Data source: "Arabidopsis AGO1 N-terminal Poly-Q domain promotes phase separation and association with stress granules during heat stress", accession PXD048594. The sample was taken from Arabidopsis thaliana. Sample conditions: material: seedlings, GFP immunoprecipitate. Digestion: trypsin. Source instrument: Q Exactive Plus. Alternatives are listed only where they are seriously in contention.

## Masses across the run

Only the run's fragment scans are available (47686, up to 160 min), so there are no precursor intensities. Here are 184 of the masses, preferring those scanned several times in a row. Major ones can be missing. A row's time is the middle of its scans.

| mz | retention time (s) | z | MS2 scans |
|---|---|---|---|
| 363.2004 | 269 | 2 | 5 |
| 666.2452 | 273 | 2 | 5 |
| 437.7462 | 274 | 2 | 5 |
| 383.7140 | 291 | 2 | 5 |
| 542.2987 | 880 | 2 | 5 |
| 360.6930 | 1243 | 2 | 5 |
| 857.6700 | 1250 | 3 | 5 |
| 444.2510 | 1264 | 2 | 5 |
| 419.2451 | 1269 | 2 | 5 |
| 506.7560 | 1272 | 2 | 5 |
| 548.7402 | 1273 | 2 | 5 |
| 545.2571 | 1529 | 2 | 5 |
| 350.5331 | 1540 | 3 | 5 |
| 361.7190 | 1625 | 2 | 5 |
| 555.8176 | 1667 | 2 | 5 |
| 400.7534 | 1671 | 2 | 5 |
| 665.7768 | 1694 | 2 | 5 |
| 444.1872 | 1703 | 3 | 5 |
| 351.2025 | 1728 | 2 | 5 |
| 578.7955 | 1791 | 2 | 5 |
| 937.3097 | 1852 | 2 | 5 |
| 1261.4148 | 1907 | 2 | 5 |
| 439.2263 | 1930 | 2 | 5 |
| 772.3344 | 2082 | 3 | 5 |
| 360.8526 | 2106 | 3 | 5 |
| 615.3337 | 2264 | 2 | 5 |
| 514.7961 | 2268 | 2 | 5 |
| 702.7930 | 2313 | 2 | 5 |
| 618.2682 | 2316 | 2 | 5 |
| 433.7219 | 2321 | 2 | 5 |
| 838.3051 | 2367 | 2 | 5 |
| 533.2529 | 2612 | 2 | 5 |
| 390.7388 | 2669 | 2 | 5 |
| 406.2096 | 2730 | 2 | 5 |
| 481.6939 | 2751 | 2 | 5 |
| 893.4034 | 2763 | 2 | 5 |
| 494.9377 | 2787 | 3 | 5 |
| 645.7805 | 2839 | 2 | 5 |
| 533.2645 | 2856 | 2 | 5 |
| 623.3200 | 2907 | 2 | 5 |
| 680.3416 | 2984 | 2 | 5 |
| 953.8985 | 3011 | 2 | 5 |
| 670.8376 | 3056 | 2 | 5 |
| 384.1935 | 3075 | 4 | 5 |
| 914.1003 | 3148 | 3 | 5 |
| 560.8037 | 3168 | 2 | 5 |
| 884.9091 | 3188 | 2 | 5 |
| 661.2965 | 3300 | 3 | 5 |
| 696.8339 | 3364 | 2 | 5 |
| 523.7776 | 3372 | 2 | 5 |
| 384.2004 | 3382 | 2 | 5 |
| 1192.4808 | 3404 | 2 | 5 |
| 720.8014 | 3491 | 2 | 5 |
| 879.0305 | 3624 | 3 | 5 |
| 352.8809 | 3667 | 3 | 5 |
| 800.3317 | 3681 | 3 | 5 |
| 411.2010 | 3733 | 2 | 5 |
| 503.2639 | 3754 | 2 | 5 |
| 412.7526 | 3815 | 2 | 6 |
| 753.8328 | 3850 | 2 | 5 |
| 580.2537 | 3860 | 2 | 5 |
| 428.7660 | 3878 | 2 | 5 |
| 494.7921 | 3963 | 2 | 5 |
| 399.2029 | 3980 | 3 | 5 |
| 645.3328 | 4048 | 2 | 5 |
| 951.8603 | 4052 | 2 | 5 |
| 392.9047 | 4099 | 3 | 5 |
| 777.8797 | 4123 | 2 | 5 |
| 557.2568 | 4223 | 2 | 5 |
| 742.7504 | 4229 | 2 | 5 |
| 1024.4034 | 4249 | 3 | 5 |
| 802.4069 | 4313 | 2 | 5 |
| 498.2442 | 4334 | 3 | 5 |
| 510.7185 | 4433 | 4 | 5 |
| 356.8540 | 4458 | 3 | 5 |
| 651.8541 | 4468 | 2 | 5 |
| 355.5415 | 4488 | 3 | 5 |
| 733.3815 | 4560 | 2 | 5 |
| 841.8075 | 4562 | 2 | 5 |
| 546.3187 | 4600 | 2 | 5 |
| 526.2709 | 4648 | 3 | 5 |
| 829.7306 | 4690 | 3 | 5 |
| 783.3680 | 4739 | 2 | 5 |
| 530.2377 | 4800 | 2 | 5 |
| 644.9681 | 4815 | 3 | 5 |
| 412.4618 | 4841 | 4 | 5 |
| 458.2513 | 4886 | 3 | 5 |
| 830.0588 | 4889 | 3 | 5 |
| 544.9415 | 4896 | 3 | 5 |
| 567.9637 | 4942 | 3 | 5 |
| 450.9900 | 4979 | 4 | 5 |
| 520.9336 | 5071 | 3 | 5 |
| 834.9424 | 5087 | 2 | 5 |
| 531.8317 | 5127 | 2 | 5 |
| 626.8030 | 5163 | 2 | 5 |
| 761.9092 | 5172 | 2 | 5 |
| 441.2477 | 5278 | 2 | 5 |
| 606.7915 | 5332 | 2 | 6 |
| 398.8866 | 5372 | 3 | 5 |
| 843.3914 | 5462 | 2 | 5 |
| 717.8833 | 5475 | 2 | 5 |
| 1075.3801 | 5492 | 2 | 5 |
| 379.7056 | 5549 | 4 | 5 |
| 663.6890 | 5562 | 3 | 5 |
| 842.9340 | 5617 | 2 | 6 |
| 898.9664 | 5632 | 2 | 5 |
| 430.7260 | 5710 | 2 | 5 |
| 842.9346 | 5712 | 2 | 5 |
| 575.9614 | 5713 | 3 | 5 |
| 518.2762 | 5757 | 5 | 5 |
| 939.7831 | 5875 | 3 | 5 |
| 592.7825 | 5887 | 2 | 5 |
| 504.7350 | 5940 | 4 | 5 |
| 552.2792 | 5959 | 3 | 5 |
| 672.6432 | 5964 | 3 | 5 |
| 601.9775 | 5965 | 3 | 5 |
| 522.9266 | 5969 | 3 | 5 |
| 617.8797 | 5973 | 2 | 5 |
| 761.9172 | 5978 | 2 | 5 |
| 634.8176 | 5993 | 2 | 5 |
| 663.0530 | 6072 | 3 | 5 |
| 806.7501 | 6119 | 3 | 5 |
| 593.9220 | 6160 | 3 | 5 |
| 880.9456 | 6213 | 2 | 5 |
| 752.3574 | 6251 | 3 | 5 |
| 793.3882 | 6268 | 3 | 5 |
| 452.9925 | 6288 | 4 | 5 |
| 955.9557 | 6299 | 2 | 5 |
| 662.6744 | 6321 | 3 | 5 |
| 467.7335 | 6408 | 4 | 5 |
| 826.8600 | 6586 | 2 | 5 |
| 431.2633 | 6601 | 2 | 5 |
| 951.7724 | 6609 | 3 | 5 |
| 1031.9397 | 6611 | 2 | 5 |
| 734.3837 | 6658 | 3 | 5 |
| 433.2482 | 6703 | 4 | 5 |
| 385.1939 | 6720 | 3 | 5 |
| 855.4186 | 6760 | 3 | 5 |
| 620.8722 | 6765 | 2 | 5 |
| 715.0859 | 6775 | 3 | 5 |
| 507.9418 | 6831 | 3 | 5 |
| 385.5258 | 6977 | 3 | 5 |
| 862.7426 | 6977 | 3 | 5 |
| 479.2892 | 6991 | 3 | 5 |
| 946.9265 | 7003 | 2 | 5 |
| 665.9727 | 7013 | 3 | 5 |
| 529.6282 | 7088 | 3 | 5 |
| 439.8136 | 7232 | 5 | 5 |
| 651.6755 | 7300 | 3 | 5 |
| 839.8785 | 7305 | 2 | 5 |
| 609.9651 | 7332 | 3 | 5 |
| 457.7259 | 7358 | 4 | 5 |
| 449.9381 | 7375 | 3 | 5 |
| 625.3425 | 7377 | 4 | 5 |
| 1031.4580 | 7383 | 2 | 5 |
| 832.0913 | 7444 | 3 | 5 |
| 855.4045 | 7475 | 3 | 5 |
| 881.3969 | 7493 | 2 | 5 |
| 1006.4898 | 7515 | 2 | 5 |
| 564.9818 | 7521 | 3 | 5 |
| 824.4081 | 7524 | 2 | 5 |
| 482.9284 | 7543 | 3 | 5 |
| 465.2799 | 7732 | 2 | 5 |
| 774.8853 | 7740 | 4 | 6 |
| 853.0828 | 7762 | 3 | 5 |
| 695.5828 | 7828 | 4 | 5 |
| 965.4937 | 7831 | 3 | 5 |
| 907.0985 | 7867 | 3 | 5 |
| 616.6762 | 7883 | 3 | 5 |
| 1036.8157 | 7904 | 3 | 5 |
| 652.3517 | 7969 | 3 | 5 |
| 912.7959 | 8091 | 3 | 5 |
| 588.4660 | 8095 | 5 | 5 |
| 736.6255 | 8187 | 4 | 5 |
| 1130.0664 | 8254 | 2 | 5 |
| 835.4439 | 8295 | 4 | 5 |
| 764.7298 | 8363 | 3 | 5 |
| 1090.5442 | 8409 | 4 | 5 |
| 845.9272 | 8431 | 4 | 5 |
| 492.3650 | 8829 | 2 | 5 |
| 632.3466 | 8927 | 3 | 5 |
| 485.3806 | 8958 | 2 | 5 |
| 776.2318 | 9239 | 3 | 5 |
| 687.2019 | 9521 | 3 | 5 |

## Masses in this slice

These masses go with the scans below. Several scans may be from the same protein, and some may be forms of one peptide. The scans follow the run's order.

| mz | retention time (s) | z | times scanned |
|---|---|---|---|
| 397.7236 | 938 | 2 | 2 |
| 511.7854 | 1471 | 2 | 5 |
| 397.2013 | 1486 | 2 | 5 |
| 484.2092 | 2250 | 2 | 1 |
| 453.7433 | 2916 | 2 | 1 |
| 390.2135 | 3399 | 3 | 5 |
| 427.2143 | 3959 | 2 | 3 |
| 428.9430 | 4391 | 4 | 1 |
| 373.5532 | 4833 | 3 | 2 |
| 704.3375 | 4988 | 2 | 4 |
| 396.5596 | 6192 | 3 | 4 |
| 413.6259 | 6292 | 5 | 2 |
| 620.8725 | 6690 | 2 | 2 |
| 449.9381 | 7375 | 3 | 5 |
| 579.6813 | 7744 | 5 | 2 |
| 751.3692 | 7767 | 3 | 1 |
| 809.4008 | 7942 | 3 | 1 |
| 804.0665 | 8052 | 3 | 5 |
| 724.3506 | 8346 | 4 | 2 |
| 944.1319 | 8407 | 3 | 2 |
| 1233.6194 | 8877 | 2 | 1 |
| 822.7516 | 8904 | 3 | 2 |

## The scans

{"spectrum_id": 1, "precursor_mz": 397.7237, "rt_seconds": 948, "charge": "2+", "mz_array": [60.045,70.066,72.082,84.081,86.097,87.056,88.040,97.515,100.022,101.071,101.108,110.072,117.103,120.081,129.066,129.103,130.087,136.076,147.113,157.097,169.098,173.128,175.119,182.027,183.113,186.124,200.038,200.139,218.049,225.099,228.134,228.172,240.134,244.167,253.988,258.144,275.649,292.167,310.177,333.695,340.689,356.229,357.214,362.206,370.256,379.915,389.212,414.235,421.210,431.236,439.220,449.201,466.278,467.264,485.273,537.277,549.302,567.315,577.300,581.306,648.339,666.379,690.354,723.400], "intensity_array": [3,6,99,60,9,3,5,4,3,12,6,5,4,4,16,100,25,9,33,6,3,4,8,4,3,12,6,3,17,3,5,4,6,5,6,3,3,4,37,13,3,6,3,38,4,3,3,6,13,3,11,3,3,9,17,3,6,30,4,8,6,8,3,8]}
Likeliest peptide: AGVKEYK
Estimated confidence: 99%
Identified fragments: V immonium = 72.08 | K-17 immonium = 84.08 | a2 = 101.07 | K immonium = 101.11 | b2 = 129.07 | y1-18 = 129.10 | y1-17 = 130.09 | Y immonium = 136.08 | y1 = 147.11 | int(GV) = 157.10 | a3 = 200.14 | b3 = 228.13 | int(VK) = 228.17 | int(KE-18) = 240.13 | int(KE) = 258.14 | y4-17^2 = 275.65 | y2-18 = 292.17 | y2 = 310.18 | y5^2 = 333.70 | b4 = 356.23 | int(VKE) = 357.21 | y6^2 = 362.21 | parent-17^2 = 389.21 | int(GVKE) = 414.24 | y3-18 = 421.21 | y3 = 439.22 | b5-18 = 467.26 | b5 = 485.27 | y4-18 = 549.30 | y4 = 567.32 | b6 = 648.34 | y5 = 666.38 | y6 = 723.40

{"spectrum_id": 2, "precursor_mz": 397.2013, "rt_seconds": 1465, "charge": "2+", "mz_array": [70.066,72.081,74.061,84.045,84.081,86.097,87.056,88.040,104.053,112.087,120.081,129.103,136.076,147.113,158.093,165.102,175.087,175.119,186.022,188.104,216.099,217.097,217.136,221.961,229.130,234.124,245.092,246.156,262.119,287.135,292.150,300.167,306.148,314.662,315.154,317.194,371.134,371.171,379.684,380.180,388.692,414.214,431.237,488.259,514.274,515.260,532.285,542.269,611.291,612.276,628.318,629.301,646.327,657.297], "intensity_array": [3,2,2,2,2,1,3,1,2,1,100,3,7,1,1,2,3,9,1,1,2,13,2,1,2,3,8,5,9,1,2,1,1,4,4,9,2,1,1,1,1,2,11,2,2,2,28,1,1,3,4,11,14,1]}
Likeliest peptide: FNTNAAR
Estimated confidence: 99%
Identified fragments: T immonium = 74.06 | N immonium = 87.06 | R-17 immonium = 112.09 | F immonium = 120.08 | y1-17 = 158.09 | y1 = 175.12 | int(NT-28) = 188.10 | int(NT) = 216.10 | y2-17 = 229.13 | a2 = 234.12 | b2-17 = 245.09 | y2 = 246.16 | b2 = 262.12 | int(TNA) = 287.14 | y3-17 = 300.17 | y6-18^2 = 314.66 | y6-17^2 = 315.15 | y3 = 317.19 | parent-17^2 = 388.69 | y4-17 = 414.21 | y4 = 431.24 | y5-18 = 514.27 | y5-17 = 515.26 | y5 = 532.29 | y6-18 = 628.32 | y6-17 = 629.30 | y6 = 646.33

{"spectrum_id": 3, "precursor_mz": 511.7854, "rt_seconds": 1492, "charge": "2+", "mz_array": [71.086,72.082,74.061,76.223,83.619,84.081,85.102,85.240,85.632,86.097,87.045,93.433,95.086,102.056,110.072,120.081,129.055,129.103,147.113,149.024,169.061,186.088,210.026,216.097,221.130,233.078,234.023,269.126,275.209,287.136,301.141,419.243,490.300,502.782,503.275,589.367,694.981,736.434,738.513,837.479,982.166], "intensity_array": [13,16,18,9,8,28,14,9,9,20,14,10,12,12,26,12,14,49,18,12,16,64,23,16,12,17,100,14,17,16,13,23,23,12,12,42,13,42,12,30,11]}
Likeliest peptide: ANTFVSQKK
Estimated confidence: 99%
Identified fragments: V immonium = 72.08 | T immonium = 74.06 | K-17 immonium = 84.08 | F immonium = 120.08 | y1-18 = 129.10 | y1 = 147.11 | b2-17 = 169.06 | b2 = 186.09 | int(NT) = 216.10 | b3-18 = 269.13 | y2 = 275.21 | b3 = 287.14 | y7^2 = 419.24 | y4 = 490.30 | parent-18^2 = 502.78 | parent-17^2 = 503.28 | y5 = 589.37 | y6 = 736.43 | y7 = 837.48

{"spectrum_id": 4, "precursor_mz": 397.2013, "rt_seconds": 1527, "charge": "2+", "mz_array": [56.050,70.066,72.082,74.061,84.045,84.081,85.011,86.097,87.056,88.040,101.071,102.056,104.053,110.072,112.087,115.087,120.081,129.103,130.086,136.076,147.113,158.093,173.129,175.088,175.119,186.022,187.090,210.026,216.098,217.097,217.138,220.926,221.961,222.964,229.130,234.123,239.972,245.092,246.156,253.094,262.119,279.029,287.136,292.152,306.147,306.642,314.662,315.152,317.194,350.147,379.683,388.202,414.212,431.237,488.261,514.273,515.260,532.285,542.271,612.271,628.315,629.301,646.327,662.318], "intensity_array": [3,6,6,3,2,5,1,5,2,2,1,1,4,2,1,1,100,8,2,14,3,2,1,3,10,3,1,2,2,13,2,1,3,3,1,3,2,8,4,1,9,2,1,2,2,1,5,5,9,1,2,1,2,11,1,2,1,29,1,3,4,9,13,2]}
The same precursor as scan 2. Shared peaks include that scan's b2, y1, y2, y3, y4, y5 and y6.
Likeliest peptide: FNTNAAR
Estimated confidence: 99%
Identified fragments: T immonium = 74.06 | N immonium = 87.06 | R-17 immonium = 112.09 | F immonium = 120.08 | y1-17 = 158.09 | y1 = 175.12 | int(NT) = 216.10 | y2-17 = 229.13 | a2 = 234.12 | b2-17 = 245.09 | y2 = 246.16 | b2 = 262.12 | int(TNA) = 287.14 | y6-18^2 = 314.66 | y6-17^2 = 315.15 | y3 = 317.19 | y4-17 = 414.21 | y4 = 431.24 | y5-18 = 514.27 | y5-17 = 515.26 | y5 = 532.29 | y6-18 = 628.32 | y6-17 = 629.30 | y6 = 646.33

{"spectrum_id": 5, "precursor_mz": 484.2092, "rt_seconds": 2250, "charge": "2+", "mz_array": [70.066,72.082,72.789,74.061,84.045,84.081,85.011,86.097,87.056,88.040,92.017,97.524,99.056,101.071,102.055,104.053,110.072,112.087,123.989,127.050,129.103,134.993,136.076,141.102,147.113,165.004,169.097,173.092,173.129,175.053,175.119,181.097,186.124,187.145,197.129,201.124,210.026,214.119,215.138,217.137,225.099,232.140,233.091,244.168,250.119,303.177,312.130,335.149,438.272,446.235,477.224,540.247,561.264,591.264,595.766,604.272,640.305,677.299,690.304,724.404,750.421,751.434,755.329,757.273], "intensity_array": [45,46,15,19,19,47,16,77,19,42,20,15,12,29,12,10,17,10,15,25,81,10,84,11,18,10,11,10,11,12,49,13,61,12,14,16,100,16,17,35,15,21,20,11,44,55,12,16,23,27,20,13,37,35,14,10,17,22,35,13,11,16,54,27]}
Likeliest peptide: NYEDGVDR
Estimated confidence: 98%
Identified fragments: V immonium = 72.08 | E-18 immonium = 84.05 | a1 = 87.06 | D immonium = 88.04 | E immonium = 102.06 | R-17 immonium = 112.09 | Y immonium = 136.08 | y1 = 175.12 | a2 = 250.12 | y4 = 446.24 | y5 = 561.26 | y6 = 690.30

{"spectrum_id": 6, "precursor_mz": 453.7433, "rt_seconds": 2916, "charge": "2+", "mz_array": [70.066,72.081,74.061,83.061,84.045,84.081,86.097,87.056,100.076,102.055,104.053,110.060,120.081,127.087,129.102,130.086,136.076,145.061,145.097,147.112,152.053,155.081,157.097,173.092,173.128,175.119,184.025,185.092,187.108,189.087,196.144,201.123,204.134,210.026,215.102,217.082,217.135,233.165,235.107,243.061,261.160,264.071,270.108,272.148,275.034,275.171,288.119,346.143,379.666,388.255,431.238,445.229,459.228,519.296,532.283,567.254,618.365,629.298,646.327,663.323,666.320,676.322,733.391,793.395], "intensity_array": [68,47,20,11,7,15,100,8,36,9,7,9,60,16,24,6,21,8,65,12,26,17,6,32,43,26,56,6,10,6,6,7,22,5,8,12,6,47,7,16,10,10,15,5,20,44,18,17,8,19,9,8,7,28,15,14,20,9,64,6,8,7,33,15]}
Compared with scan 2, the neutral mass is about 113.08 Da heavier. The peaks in common include scan 2's y1, y4, y5 and y6.
Likeliest peptide: LFNTNAAR
Estimated confidence: 90%
Identified fragments: T immonium = 74.06 | L/I immonium = 86.10 | N immonium = 87.06 | F immonium = 120.08 | y1 = 175.12 | a2 = 233.17 | b2 = 261.16 | y4 = 431.24 | parent-17^2 = 445.23 | b4-17 = 459.23 | y5 = 532.28 | y6-17 = 629.30 | y6 = 646.33 | y7 = 793.40
Likely also present: ATDVMIAGK (2+, m/z 453.24): y1 = 147.11 | b2 = 173.09 | y2 = 204.13 | y3 = 275.17 | b3 = 288.12 | y4 = 388.26 | y5 = 519.30 | y6 = 618.37 | y7 = 733.39

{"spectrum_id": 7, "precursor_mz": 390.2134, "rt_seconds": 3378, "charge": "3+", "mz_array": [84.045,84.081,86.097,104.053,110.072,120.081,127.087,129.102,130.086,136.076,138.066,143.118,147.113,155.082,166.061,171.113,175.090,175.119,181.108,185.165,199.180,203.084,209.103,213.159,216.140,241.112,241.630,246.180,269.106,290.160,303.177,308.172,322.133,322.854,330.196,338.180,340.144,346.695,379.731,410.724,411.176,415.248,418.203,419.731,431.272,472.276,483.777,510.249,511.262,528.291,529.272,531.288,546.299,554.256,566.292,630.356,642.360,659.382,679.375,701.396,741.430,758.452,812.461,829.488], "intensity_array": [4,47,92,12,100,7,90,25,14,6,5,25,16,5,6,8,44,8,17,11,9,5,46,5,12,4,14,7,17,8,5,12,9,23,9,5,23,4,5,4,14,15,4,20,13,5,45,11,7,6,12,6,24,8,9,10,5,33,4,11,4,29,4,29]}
Likeliest peptide: AMHAVIDRQK
Estimated confidence: 99%
Identified fragments: Q-17 immonium = 84.05 | K-17 immonium = 84.08 | L/I immonium = 86.10 | M immonium = 104.05 | H immonium = 110.07 | y1-18 = 129.10 | y1-17 = 130.09 | int(AV-28) = 143.12 | y1 = 147.11 | int(AV) = 171.11 | a2 = 175.09 | int(HA-28) = 181.11 | int(VI-28) = 185.17 | b2 = 203.08 | int(HA) = 209.10 | int(VI) = 213.16 | y3^2 = 216.14 | int(MH-28) = 241.11 | int(MH) = 269.11 | int(HAV) = 308.17 | b3-18 = 322.13 | y8^3 = 322.85 | y5^2 = 330.20 | b3 = 340.14 | y6^2 = 379.73 | b4 = 411.18 | y7^2 = 415.25 | y3 = 431.27 | y8^2 = 483.78 | b5 = 510.25 | y4-18 = 528.29 | y4-17 = 529.27 | y4 = 546.30 | y5-17 = 642.36 | y5 = 659.38 | y6-17 = 741.43 | y6 = 758.45 | y7-17 = 812.46 | y7 = 829.49

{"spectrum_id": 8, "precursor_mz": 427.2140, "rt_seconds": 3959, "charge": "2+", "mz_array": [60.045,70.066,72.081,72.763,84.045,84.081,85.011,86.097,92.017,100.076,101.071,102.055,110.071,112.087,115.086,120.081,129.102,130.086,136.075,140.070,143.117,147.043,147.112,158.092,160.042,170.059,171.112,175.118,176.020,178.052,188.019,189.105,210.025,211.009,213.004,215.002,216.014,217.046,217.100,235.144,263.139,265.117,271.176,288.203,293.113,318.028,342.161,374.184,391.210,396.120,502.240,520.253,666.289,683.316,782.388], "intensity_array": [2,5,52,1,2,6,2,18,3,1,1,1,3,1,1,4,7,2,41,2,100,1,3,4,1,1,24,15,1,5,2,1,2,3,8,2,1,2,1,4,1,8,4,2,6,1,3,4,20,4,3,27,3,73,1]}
Likeliest peptide: AVYECLR
Estimated confidence: 99%
Identified fragments: V immonium = 72.08 | E-18 immonium = 84.05 | L/I immonium = 86.10 | E immonium = 102.06 | R-17 immonium = 112.09 | Y immonium = 136.08 | a2 = 143.12 | y1-17 = 158.09 | b2 = 171.11 | y1 = 175.12 | int(CL-28) = 189.11 | int(CL) = 217.10 | int(VY-28) = 235.14 | int(VY) = 263.14 | int(YE-28) = 265.12 | y2-17 = 271.18 | y2 = 288.20 | int(YE) = 293.11 | y5^2 = 342.16 | y3-17 = 374.18 | y3 = 391.21 | int(YEC) = 396.12 | y4-18 = 502.24 | y4 = 520.25 | y5-17 = 666.29 | y5 = 683.32 | y6 = 782.39

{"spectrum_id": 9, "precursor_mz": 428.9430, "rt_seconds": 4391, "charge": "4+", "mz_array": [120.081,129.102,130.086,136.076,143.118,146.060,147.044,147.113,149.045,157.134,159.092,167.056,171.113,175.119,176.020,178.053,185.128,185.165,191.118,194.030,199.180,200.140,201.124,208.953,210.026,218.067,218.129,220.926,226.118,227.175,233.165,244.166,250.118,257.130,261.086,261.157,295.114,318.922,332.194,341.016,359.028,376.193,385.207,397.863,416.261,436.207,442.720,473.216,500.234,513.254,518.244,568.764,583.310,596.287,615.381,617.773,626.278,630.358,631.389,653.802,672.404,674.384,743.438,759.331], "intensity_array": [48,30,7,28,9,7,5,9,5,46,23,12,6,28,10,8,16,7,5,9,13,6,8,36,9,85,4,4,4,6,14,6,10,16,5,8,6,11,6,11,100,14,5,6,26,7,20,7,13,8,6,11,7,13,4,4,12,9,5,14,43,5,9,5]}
Likeliest peptide: NYEDGVDRNHHSNR
Estimated confidence: 90%
Identified fragments: Y immonium = 136.08 | y1 = 175.12 | a2 = 250.12 | y4^2 = 257.13 | b2-17 = 261.09 | y3 = 376.19 | y10^3 = 397.86 | y11^3 = 436.21 | y4 = 513.25 | y8^2 = 518.24 | y10^2 = 596.29 | y11^2 = 653.80

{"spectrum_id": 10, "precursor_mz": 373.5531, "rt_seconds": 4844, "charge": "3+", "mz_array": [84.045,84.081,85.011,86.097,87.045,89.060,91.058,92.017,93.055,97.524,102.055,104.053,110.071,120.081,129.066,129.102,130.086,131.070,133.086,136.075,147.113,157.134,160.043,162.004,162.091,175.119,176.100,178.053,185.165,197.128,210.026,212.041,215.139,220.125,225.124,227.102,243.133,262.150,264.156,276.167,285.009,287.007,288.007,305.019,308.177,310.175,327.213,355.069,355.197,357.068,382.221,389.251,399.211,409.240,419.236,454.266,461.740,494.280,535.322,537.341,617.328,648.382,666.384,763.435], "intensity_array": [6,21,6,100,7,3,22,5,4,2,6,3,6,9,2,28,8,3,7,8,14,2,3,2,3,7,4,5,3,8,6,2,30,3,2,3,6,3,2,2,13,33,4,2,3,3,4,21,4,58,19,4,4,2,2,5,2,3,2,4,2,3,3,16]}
Likeliest peptide: IELPEKVYK
Estimated confidence: 99%
Identified fragments: E-18 immonium = 84.05 | K-17 immonium = 84.08 | L/I immonium = 86.10 | E immonium = 102.06 | y1-18 = 129.10 | y1-17 = 130.09 | Y immonium = 136.08 | y1 = 147.11 | a2 = 215.14 | b2-18 = 225.12 | b2 = 243.13 | y2 = 310.18 | int(PEK) = 355.20 | y6^2 = 382.22 | y3 = 409.24 | int(PEKV) = 454.27 | y8-18^2 = 494.28 | y4 = 537.34 | int(PEKVY) = 617.33 | y5-18 = 648.38 | y5 = 666.38 | y6 = 763.44

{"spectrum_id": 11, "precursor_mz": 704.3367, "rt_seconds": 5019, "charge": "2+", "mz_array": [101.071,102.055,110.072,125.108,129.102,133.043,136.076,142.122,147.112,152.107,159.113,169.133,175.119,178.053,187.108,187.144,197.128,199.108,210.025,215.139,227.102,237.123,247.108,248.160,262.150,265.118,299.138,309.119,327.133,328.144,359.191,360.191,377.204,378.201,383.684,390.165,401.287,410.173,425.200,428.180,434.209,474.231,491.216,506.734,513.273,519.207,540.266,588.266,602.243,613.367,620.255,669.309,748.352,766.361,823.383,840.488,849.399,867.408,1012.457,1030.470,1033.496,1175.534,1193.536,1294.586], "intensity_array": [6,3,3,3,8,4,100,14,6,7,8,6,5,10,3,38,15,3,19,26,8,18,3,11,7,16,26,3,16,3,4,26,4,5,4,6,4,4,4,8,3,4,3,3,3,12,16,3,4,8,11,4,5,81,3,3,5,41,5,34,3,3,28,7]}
Likeliest peptide: LTYYTPEYETK
Estimated confidence: 99%
Identified fragments: E immonium = 102.06 | y1-18 = 129.10 | Y immonium = 136.08 | y1 = 147.11 | a2 = 187.14 | b2-18 = 197.13 | int(TP) = 199.11 | b2 = 215.14 | int(PE) = 227.10 | int(TY-28) = 237.12 | int(TY-18) = 247.11 | y2 = 248.16 | int(TY) = 265.12 | int(YY-28) = 299.14 | int(YY) = 327.13 | y3-18 = 359.19 | b3-18 = 360.19 | y3 = 377.20 | b3 = 378.20 | y6^2 = 383.68 | int(PEY) = 390.17 | int(TYY-18) = 410.17 | y7-18^2 = 425.20 | int(TYY) = 428.18 | y7^2 = 434.21 | int(YTPE) = 491.22 | y8-18^2 = 506.73 | int(PEYE) = 519.21 | y4 = 540.27 | y9-18^2 = 588.27 | int(PEYET) = 620.26 | y5 = 669.31 | y6-18 = 748.35 | y6 = 766.36 | y7-18 = 849.40 | y7 = 867.41 | y8-18 = 1012.46 | y8 = 1030.47 | y9-18 = 1175.53 | y9 = 1193.54 | y10 = 1294.59

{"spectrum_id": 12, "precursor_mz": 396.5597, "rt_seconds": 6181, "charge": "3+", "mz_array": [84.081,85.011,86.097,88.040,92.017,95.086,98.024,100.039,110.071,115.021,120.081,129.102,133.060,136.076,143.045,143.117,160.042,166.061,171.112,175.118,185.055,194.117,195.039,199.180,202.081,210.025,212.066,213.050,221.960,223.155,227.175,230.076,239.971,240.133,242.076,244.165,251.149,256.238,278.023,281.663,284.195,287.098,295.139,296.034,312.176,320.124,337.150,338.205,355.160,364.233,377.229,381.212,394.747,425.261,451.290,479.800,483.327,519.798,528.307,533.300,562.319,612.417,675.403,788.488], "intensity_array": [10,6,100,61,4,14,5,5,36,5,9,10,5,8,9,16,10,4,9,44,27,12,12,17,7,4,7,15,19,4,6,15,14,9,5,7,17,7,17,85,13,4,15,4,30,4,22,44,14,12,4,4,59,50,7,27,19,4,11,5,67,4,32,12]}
Likeliest peptide: DNGLLLHIHR
Estimated confidence: 99%
Identified fragments: L/I immonium = 86.10 | a1 = 88.04 | H immonium = 110.07 | int(GL-28) = 143.12 | int(GL) = 171.11 | y1 = 175.12 | int(LL-28) = 199.18 | a2 = 202.08 | b2-18 = 212.07 | b2-17 = 213.05 | int(LH-28) = 223.16 | int(LL) = 227.18 | b2 = 230.08 | int(LH) = 251.15 | y4^2 = 281.66 | int(GLL) = 284.20 | b3 = 287.10 | y2 = 312.18 | y5^2 = 338.21 | int(LLH) = 364.23 | y6^2 = 394.75 | y3 = 425.26 | y7^2 = 451.29 | y8^2 = 479.80 | y9-17^2 = 528.31 | y4 = 562.32 | y5 = 675.40 | y6 = 788.49

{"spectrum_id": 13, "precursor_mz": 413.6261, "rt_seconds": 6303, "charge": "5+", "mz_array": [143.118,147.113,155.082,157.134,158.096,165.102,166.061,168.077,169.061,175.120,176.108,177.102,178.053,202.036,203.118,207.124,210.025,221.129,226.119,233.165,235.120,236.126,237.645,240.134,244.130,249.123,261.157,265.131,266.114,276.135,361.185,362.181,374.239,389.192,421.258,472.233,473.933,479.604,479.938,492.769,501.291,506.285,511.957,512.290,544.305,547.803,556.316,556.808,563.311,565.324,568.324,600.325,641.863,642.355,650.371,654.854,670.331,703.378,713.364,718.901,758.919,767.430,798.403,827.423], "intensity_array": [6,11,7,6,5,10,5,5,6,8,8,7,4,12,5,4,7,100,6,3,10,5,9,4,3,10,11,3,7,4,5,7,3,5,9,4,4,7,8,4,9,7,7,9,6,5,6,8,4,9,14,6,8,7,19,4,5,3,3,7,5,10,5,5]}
Likeliest peptide: TFQGPPHGIQVERDKLNK
Estimated confidence: 99%
Identified fragments: y1 = 147.11 | int(GP) = 155.08 | int(PH-28) = 207.12 | a2 = 221.13 | int(PH) = 235.12 | y2-17 = 244.13 | b2 = 249.12 | y2 = 261.16 | int(FQ) = 276.14 | y3 = 374.24 | int(GPPH) = 389.19 | y12^3 = 479.60 | y12^3 13C = 479.94 | y8^2 = 501.29 | y13^3 = 511.96 | y13^3 13C = 512.29 | y14^3 = 544.31 | y9-18^2 = 556.32 | y9-17^2 = 556.81 | y15^3 = 563.31 | y9^2 = 565.32 | y11-17^2 = 641.86 | y11^2 = 650.37 | y12^2 = 718.90 | y13-17^2 = 758.92 | y13^2 = 767.43

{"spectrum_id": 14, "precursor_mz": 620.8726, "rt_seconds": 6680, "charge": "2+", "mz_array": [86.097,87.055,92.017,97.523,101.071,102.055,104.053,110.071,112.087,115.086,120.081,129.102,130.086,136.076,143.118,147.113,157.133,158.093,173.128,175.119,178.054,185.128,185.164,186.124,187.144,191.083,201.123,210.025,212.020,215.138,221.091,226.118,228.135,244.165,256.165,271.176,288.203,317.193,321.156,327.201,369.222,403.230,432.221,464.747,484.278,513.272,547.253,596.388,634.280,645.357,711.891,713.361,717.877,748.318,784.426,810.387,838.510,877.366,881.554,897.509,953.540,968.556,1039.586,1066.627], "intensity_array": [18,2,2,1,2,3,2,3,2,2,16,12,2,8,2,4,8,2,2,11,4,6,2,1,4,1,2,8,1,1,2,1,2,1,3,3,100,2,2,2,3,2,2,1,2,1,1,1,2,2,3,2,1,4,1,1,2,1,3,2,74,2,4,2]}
Likeliest peptide: ALAALRLEDLR
Estimated confidence: 99%
Identified fragments: L/I immonium = 86.10 | E immonium = 102.06 | R-17 immonium = 112.09 | a2 = 157.13 | y1-17 = 158.09 | y1 = 175.12 | b2 = 185.13 | b3 = 256.17 | y2-17 = 271.18 | y2 = 288.20 | b4 = 327.20 | y3 = 403.23 | b6 = 596.39 | y5 = 645.36 | y6-17 = 784.43 | b8 = 838.51 | y7-17 = 897.51 | b9 = 953.54 | y8-17 = 968.56 | y9-17 = 1039.59 | b10 = 1066.63

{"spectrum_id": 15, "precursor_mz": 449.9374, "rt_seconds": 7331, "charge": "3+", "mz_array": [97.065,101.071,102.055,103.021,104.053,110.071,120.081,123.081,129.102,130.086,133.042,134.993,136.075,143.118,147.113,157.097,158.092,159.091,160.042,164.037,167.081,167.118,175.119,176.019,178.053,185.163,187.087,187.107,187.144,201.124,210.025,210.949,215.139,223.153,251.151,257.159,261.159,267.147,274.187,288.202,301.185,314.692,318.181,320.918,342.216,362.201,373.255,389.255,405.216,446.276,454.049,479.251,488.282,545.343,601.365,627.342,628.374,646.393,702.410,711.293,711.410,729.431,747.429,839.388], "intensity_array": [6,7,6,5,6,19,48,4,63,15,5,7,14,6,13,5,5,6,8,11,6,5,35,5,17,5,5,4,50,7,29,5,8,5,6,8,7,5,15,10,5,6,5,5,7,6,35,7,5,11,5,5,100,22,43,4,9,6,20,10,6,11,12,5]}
Likeliest peptide: KLFGVTTLDVVR
Estimated confidence: 99%
Identified fragments: F immonium = 120.08 | int(GV-28) = 129.10 | int(GV) = 157.10 | y1-17 = 158.09 | y1 = 175.12 | int(TL-28) = 187.14 | int(VT) = 201.12 | int(TL) = 215.14 | y2-17 = 257.16 | int(LF) = 261.16 | y2 = 274.19 | y5^2 = 301.19 | b6-18^2 = 314.69 | int(LFG) = 318.18 | y3 = 373.26 | b3 = 389.26 | b4 = 446.28 | y4 = 488.28 | b5 = 545.34 | y5 = 601.37 | b6-18 = 628.37 | b6 = 646.39 | y6 = 702.41 | b7-18 = 729.43 | b7 = 747.43

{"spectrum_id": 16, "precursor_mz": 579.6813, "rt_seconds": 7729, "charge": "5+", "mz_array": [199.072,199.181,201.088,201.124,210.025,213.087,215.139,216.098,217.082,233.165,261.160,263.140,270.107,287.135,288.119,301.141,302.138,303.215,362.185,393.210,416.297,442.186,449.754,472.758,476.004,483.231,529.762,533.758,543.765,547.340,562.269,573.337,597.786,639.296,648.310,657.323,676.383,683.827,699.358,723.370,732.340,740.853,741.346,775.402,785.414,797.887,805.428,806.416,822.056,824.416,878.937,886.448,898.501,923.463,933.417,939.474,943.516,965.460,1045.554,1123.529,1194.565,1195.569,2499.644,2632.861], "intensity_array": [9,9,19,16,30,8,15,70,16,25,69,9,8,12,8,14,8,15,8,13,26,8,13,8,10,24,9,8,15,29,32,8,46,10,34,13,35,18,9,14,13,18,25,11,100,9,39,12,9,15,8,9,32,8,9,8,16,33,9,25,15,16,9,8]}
Likeliest peptide: SQAETGEIKGHYLNATAGTC[Carbamidomethyl]EEMIKR
Estimated confidence: 50%
Other possibilities: SQAETGEIKGHYLNATAGTC[Carbamidomethyl]EEMLKR (50%)
Identified fragments, assuming the first: b2-17 = 199.07 | int(AE) = 201.09 | b2 = 216.10 | b3-17 = 270.11 | b3 = 287.14 | int(ETG) = 288.12 | int(AET) = 302.14 | y2 = 303.22 | y3 = 416.30 | y7^2 = 483.23 | y8^2 = 533.76 | y4 = 547.34 | y9^2 = 562.27 | y10^2 = 597.79 | y11-18^2 = 639.30 | y11^2 = 648.31 | y5 = 676.38 | y12^2 = 683.83 | y13-17^2 = 732.34 | y13^2 = 740.85 | y6 = 805.43 | y15^2 = 878.94 | b17^2 = 886.45 | y7 = 965.46 | y9 = 1123.53 | y10 = 1194.57 | y10 13C = 1195.57

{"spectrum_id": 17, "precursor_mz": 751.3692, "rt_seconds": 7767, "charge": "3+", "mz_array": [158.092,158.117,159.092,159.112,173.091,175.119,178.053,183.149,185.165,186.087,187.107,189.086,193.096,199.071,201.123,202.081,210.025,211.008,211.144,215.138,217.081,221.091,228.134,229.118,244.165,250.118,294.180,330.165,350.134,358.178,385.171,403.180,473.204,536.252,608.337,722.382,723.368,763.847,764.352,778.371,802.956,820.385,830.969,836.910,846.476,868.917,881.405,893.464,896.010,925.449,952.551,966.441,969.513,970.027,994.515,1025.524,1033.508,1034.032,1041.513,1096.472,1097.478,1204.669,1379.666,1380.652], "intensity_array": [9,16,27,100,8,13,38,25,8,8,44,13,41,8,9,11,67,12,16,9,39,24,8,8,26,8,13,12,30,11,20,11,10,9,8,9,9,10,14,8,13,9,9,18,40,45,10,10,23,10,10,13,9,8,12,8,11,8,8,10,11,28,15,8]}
Likeliest peptide: LVTSDDFFASGLNIPGNTNNR
Estimated confidence: 30%
Identified fragments: y1-17 = 158.09 | y1 = 175.12 | a2 = 185.17 | b7 = 778.37 | y16^2 = 868.92

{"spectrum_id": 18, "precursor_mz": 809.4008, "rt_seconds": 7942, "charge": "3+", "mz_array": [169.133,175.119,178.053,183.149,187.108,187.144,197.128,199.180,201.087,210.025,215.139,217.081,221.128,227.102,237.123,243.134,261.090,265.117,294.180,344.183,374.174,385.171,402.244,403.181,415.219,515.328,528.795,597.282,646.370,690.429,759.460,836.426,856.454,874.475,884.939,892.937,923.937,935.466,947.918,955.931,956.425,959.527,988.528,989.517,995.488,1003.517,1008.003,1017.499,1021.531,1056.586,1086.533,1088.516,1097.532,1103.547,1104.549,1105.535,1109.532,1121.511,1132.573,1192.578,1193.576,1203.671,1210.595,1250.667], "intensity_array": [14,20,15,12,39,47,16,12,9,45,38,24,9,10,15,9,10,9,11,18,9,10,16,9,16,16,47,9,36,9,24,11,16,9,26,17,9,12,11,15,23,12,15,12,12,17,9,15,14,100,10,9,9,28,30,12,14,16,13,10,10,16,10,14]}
Likeliest peptide: unassigned

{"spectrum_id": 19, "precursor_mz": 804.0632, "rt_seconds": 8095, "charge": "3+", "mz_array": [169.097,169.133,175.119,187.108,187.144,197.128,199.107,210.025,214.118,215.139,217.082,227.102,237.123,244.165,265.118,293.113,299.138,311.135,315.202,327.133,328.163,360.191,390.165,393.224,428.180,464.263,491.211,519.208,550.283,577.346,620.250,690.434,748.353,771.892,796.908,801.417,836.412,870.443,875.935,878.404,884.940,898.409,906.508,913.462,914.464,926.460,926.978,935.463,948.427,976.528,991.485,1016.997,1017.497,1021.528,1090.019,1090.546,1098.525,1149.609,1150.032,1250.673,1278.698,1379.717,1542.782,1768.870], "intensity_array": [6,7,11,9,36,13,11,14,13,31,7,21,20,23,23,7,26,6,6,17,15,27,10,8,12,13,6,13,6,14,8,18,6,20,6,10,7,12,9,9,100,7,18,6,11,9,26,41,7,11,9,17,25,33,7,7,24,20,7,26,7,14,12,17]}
Relative to scan 11, this peptide measures about 1002.51 Da heavier. Shared peaks include scan 11's b2. Moved by the same mass, divided by the ion's charge: scan 11's y2 to 1250.67 (y11 here), y3 to 1379.72 (y12 here), y4 to 1542.78 (y13 here), y6 to 1768.87 (y15 here), y6^2 to 884.94 (y15^2 here).
Likeliest peptide: LTYYTPEYETKDTDILAAFR
Estimated confidence: 99%
Identified fragments: y1 = 175.12 | a2 = 187.14 | b2-18 = 197.13 | int(TP) = 199.11 | b2 = 215.14 | int(DT) = 217.08 | int(PE) = 227.10 | int(TY-28) = 237.12 | int(TY) = 265.12 | int(EY) = 293.11 | int(YY-28) = 299.14 | int(YY) = 327.13 | b3-18 = 360.19 | int(PEY) = 390.17 | y3 = 393.22 | int(TYY) = 428.18 | y4 = 464.26 | int(YTPE) = 491.21 | int(PEYE) = 519.21 | y5 = 577.35 | y6 = 690.43 | int(PEYETK) = 748.35 | y13^2 = 771.89 | y14^2 = 836.41 | y15-18^2 = 875.94 | y15^2 = 884.94 | y8 = 906.51 | y16-18^2 = 926.46 | y16^2 = 935.46 | y17^2 = 1017.00 | y17^2 13C = 1017.50 | y9 = 1021.53 | y18-17^2 = 1090.02 | y18^2 = 1098.53 | y11 = 1250.67 | y12 = 1379.72 | y13 = 1542.78 | y15 = 1768.87

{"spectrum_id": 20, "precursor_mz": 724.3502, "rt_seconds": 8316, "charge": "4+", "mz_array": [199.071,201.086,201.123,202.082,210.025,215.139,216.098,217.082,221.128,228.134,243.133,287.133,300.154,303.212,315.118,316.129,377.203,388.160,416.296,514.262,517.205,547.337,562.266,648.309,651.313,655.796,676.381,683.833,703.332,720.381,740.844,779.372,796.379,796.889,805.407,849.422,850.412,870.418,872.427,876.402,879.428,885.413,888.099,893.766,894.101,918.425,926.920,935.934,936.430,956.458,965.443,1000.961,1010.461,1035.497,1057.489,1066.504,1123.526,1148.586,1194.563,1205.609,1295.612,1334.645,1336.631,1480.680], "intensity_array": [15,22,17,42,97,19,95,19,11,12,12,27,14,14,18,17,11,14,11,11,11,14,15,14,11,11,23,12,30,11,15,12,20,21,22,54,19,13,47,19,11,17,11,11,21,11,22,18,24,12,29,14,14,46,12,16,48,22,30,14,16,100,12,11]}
Likeliest peptide: SQAETGEIKGHYLNATAGTC[Carbamidomethyl]EEMIKR
Estimated confidence: 50%
Other possibilities: SQAETGEIKGHYLNATAGTC[Carbamidomethyl]EEMLKR (50%)
Identified fragments, assuming the first: b2-17 = 199.07 | b2 = 216.10 | b3 = 287.13 | int(GEI) = 300.15 | y2 = 303.21 | y3 = 416.30 | y4 = 547.34 | y9^2 = 562.27 | y11^2 = 648.31 | b12^2 = 651.31 | y5 = 676.38 | y12^2 = 683.83 | y13^2 = 740.84 | y15-17^2 = 870.42 | y24^3 = 893.77 | y24^3 13C = 894.10 | b19-18^2 = 956.46 | y7 = 965.44 | y8 = 1066.50 | y9 = 1123.53 | y10 = 1194.56 | y11 = 1295.61 | y13 = 1480.68

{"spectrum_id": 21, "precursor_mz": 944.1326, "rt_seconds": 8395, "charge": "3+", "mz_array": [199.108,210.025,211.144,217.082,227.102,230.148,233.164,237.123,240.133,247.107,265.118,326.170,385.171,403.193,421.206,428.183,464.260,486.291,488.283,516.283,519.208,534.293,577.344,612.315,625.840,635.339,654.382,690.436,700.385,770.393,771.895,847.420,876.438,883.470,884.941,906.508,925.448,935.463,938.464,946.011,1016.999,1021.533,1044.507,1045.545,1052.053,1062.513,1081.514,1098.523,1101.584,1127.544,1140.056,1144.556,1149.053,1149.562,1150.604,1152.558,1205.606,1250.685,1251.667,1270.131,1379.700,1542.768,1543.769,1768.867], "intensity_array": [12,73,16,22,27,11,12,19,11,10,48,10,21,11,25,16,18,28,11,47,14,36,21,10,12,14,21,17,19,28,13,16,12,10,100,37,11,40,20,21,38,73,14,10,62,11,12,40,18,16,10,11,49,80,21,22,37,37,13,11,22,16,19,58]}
Relative to scan 19, this peptide measures about 420.21 Da heavier. Recurring here: scan 19's y12, y13, y13^2, y15, y15^2, y16^2, y17^2 and y18^2. Moved by the same mass: scan 19's b2 to 635.34 (b5 here).
Likeliest peptide: EYKLTYYTPEYETKDTDILAAFR
Estimated confidence: 99%
Identified fragments: int(TP) = 199.11 | int(DT) = 217.08 | int(PE) = 227.10 | int(TK) = 230.15 | a2 = 265.12 | b3-18 = 403.19 | b3 = 421.21 | int(TYY) = 428.18 | y4 = 464.26 | b4-18 = 516.28 | int(PEYE) = 519.21 | b4 = 534.29 | y5 = 577.34 | y11^2 = 625.84 | b5 = 635.34 | y6 = 690.44 | y13^2 = 771.90 | y15-17^2 = 876.44 | y15^2 = 884.94 | y8 = 906.51 | y16^2 = 935.46 | parent-17^3 = 938.46 | y17^2 = 1017.00 | y9 = 1021.53 | b8-18 = 1044.51 | b8 = 1062.51 | y18^2 = 1098.52 | b18^2 = 1127.54 | y19-18^2 = 1140.06 | y19^2 = 1149.05 | y19^2 13C = 1149.56 | y20^2 = 1205.61 | y11 = 1250.69 | y12 = 1379.70 | y13 = 1542.77 | y13 13C = 1543.77 | y15 = 1768.87

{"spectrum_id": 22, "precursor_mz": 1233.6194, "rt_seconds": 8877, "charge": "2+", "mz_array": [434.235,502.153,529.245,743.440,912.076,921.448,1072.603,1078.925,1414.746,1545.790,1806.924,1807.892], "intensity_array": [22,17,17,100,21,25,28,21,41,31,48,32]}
Likeliest peptide: SLSQMLNFMDQVSEIPLVSATR
Estimated confidence: 90%
Identified fragments: y4 = 434.24 | b5-18 = 529.25 | y7 = 743.44 | b8 = 921.45 | y10 = 1072.60 | y13 = 1414.75 | y14 = 1545.79

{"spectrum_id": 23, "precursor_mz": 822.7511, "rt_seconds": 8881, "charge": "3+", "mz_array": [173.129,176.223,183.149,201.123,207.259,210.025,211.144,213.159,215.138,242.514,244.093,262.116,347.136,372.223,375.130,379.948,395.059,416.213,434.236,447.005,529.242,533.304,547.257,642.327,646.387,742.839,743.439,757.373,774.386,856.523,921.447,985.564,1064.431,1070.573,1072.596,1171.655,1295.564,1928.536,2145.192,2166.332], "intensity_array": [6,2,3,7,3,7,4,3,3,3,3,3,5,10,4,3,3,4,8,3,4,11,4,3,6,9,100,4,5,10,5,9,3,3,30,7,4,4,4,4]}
Same neutral mass as scan 22, in a different charge state and at about the same time. Recurring here: scan 22's b8, y4, y7 and y10.
Likeliest peptide: SLSQMLNFMDQVSEIPLVSATR
Estimated confidence: 99%
Identified fragments: a2 = 173.13 | int(IP-28) = 183.15 | b2 = 201.12 | int(IP) = 211.14 | int(LV) = 213.16 | int(DQ) = 244.09 | int(NF) = 262.12 | int(SQM) = 347.14 | y7^2 = 372.22 | int(MDQ) = 375.13 | b4 = 416.21 | y4 = 434.24 | b5-18 = 529.24 | y5 = 533.30 | b5 = 547.26 | b6-18 = 642.33 | y6 = 646.39 | y7 = 743.44 | b7 = 774.39 | y8 = 856.52 | b8 = 921.45 | y9 = 985.56 | y10 = 1072.60 | y11 = 1171.66 | b11 = 1295.56

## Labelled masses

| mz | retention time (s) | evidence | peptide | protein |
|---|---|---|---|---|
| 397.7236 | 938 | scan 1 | AGVKEYK | rbcL |
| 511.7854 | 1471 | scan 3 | ANTFVSQKK | At3g47520 |
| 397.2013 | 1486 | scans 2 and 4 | FNTNAAR | HSP23.5 |
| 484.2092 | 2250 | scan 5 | NYEDGVDR | HSP23.5 |
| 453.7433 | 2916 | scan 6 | LFNTNAAR | HSP23.5 |
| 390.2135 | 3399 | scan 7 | AMHAVIDRQK | rbcL |
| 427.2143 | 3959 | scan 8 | AVYECLR | rbcL (or a close relative) |
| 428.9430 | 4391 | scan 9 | NYEDGVDRNHHSNR | HSP23.5 |
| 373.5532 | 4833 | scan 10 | IELPEKVYK | HSP23.5 |
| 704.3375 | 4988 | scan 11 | LTYYTPEYETK | rbcL |
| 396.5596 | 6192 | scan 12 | DNGLLLHIHR | rbcL |
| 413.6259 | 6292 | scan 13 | TFQGPPHGIQVERDKLNK | rbcL |
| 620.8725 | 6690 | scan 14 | ALAALRLEDLR | rbcL |
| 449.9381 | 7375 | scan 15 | KLFGVTTLDVVR | At3g47520 (or a close relative) |
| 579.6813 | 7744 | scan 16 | SQAETGEIKGHYLNATAGTC[Carbamidomethyl]EEMIKR (I or L uncertain) | rbcL |
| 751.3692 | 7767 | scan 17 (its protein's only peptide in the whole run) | LVTSDDFFASGLNIPGNTNNR (only a guess) | Germin-like protein (A0A178V673), if the peptide is right (rests on one peptide) |
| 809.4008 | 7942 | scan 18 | unassigned | - |
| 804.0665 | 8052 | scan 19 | LTYYTPEYETKDTDILAAFR | rbcL |
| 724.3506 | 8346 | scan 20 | SQAETGEIKGHYLNATAGTC[Carbamidomethyl]EEMIKR (I or L uncertain) | rbcL |
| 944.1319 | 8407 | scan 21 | EYKLTYYTPEYETKDTDILAAFR | rbcL |
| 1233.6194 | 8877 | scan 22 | SLSQMLNFMDQVSEIPLVSATR | HSP23.5 |
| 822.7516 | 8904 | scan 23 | SLSQMLNFMDQVSEIPLVSATR | HSP23.5 |

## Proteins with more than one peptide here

- Scans 1, 7, 8, 11, 12, 13, 14, 16, 19, 20 and 21: 10 peptides of Ribulose bisphosphate carboxylase large chain (rbcL, O03042). These scans cover residues 15-41, 129-139, 147-164, 188-194, 228-253 and 286-305 of its 479 residues. 1 of the peptides could also come from a close relative.
- Scans 2, 4, 5, 6, 9, 10, 22 and 23: 6 peptides of 23.5 kDa heat shock protein, mitochondrial (HSP23.5, Q9FGM9). These scans cover residues 36-57, 79-100 and 168-176 of its 210 residues.
- Scans 3 and 15: 2 peptides of Malate dehydrogenase, chloroplastic (At3g47520, Q9SN86). These scans cover residues 223-243 of its 403 residues. 1 of the peptides could also come from a close relative.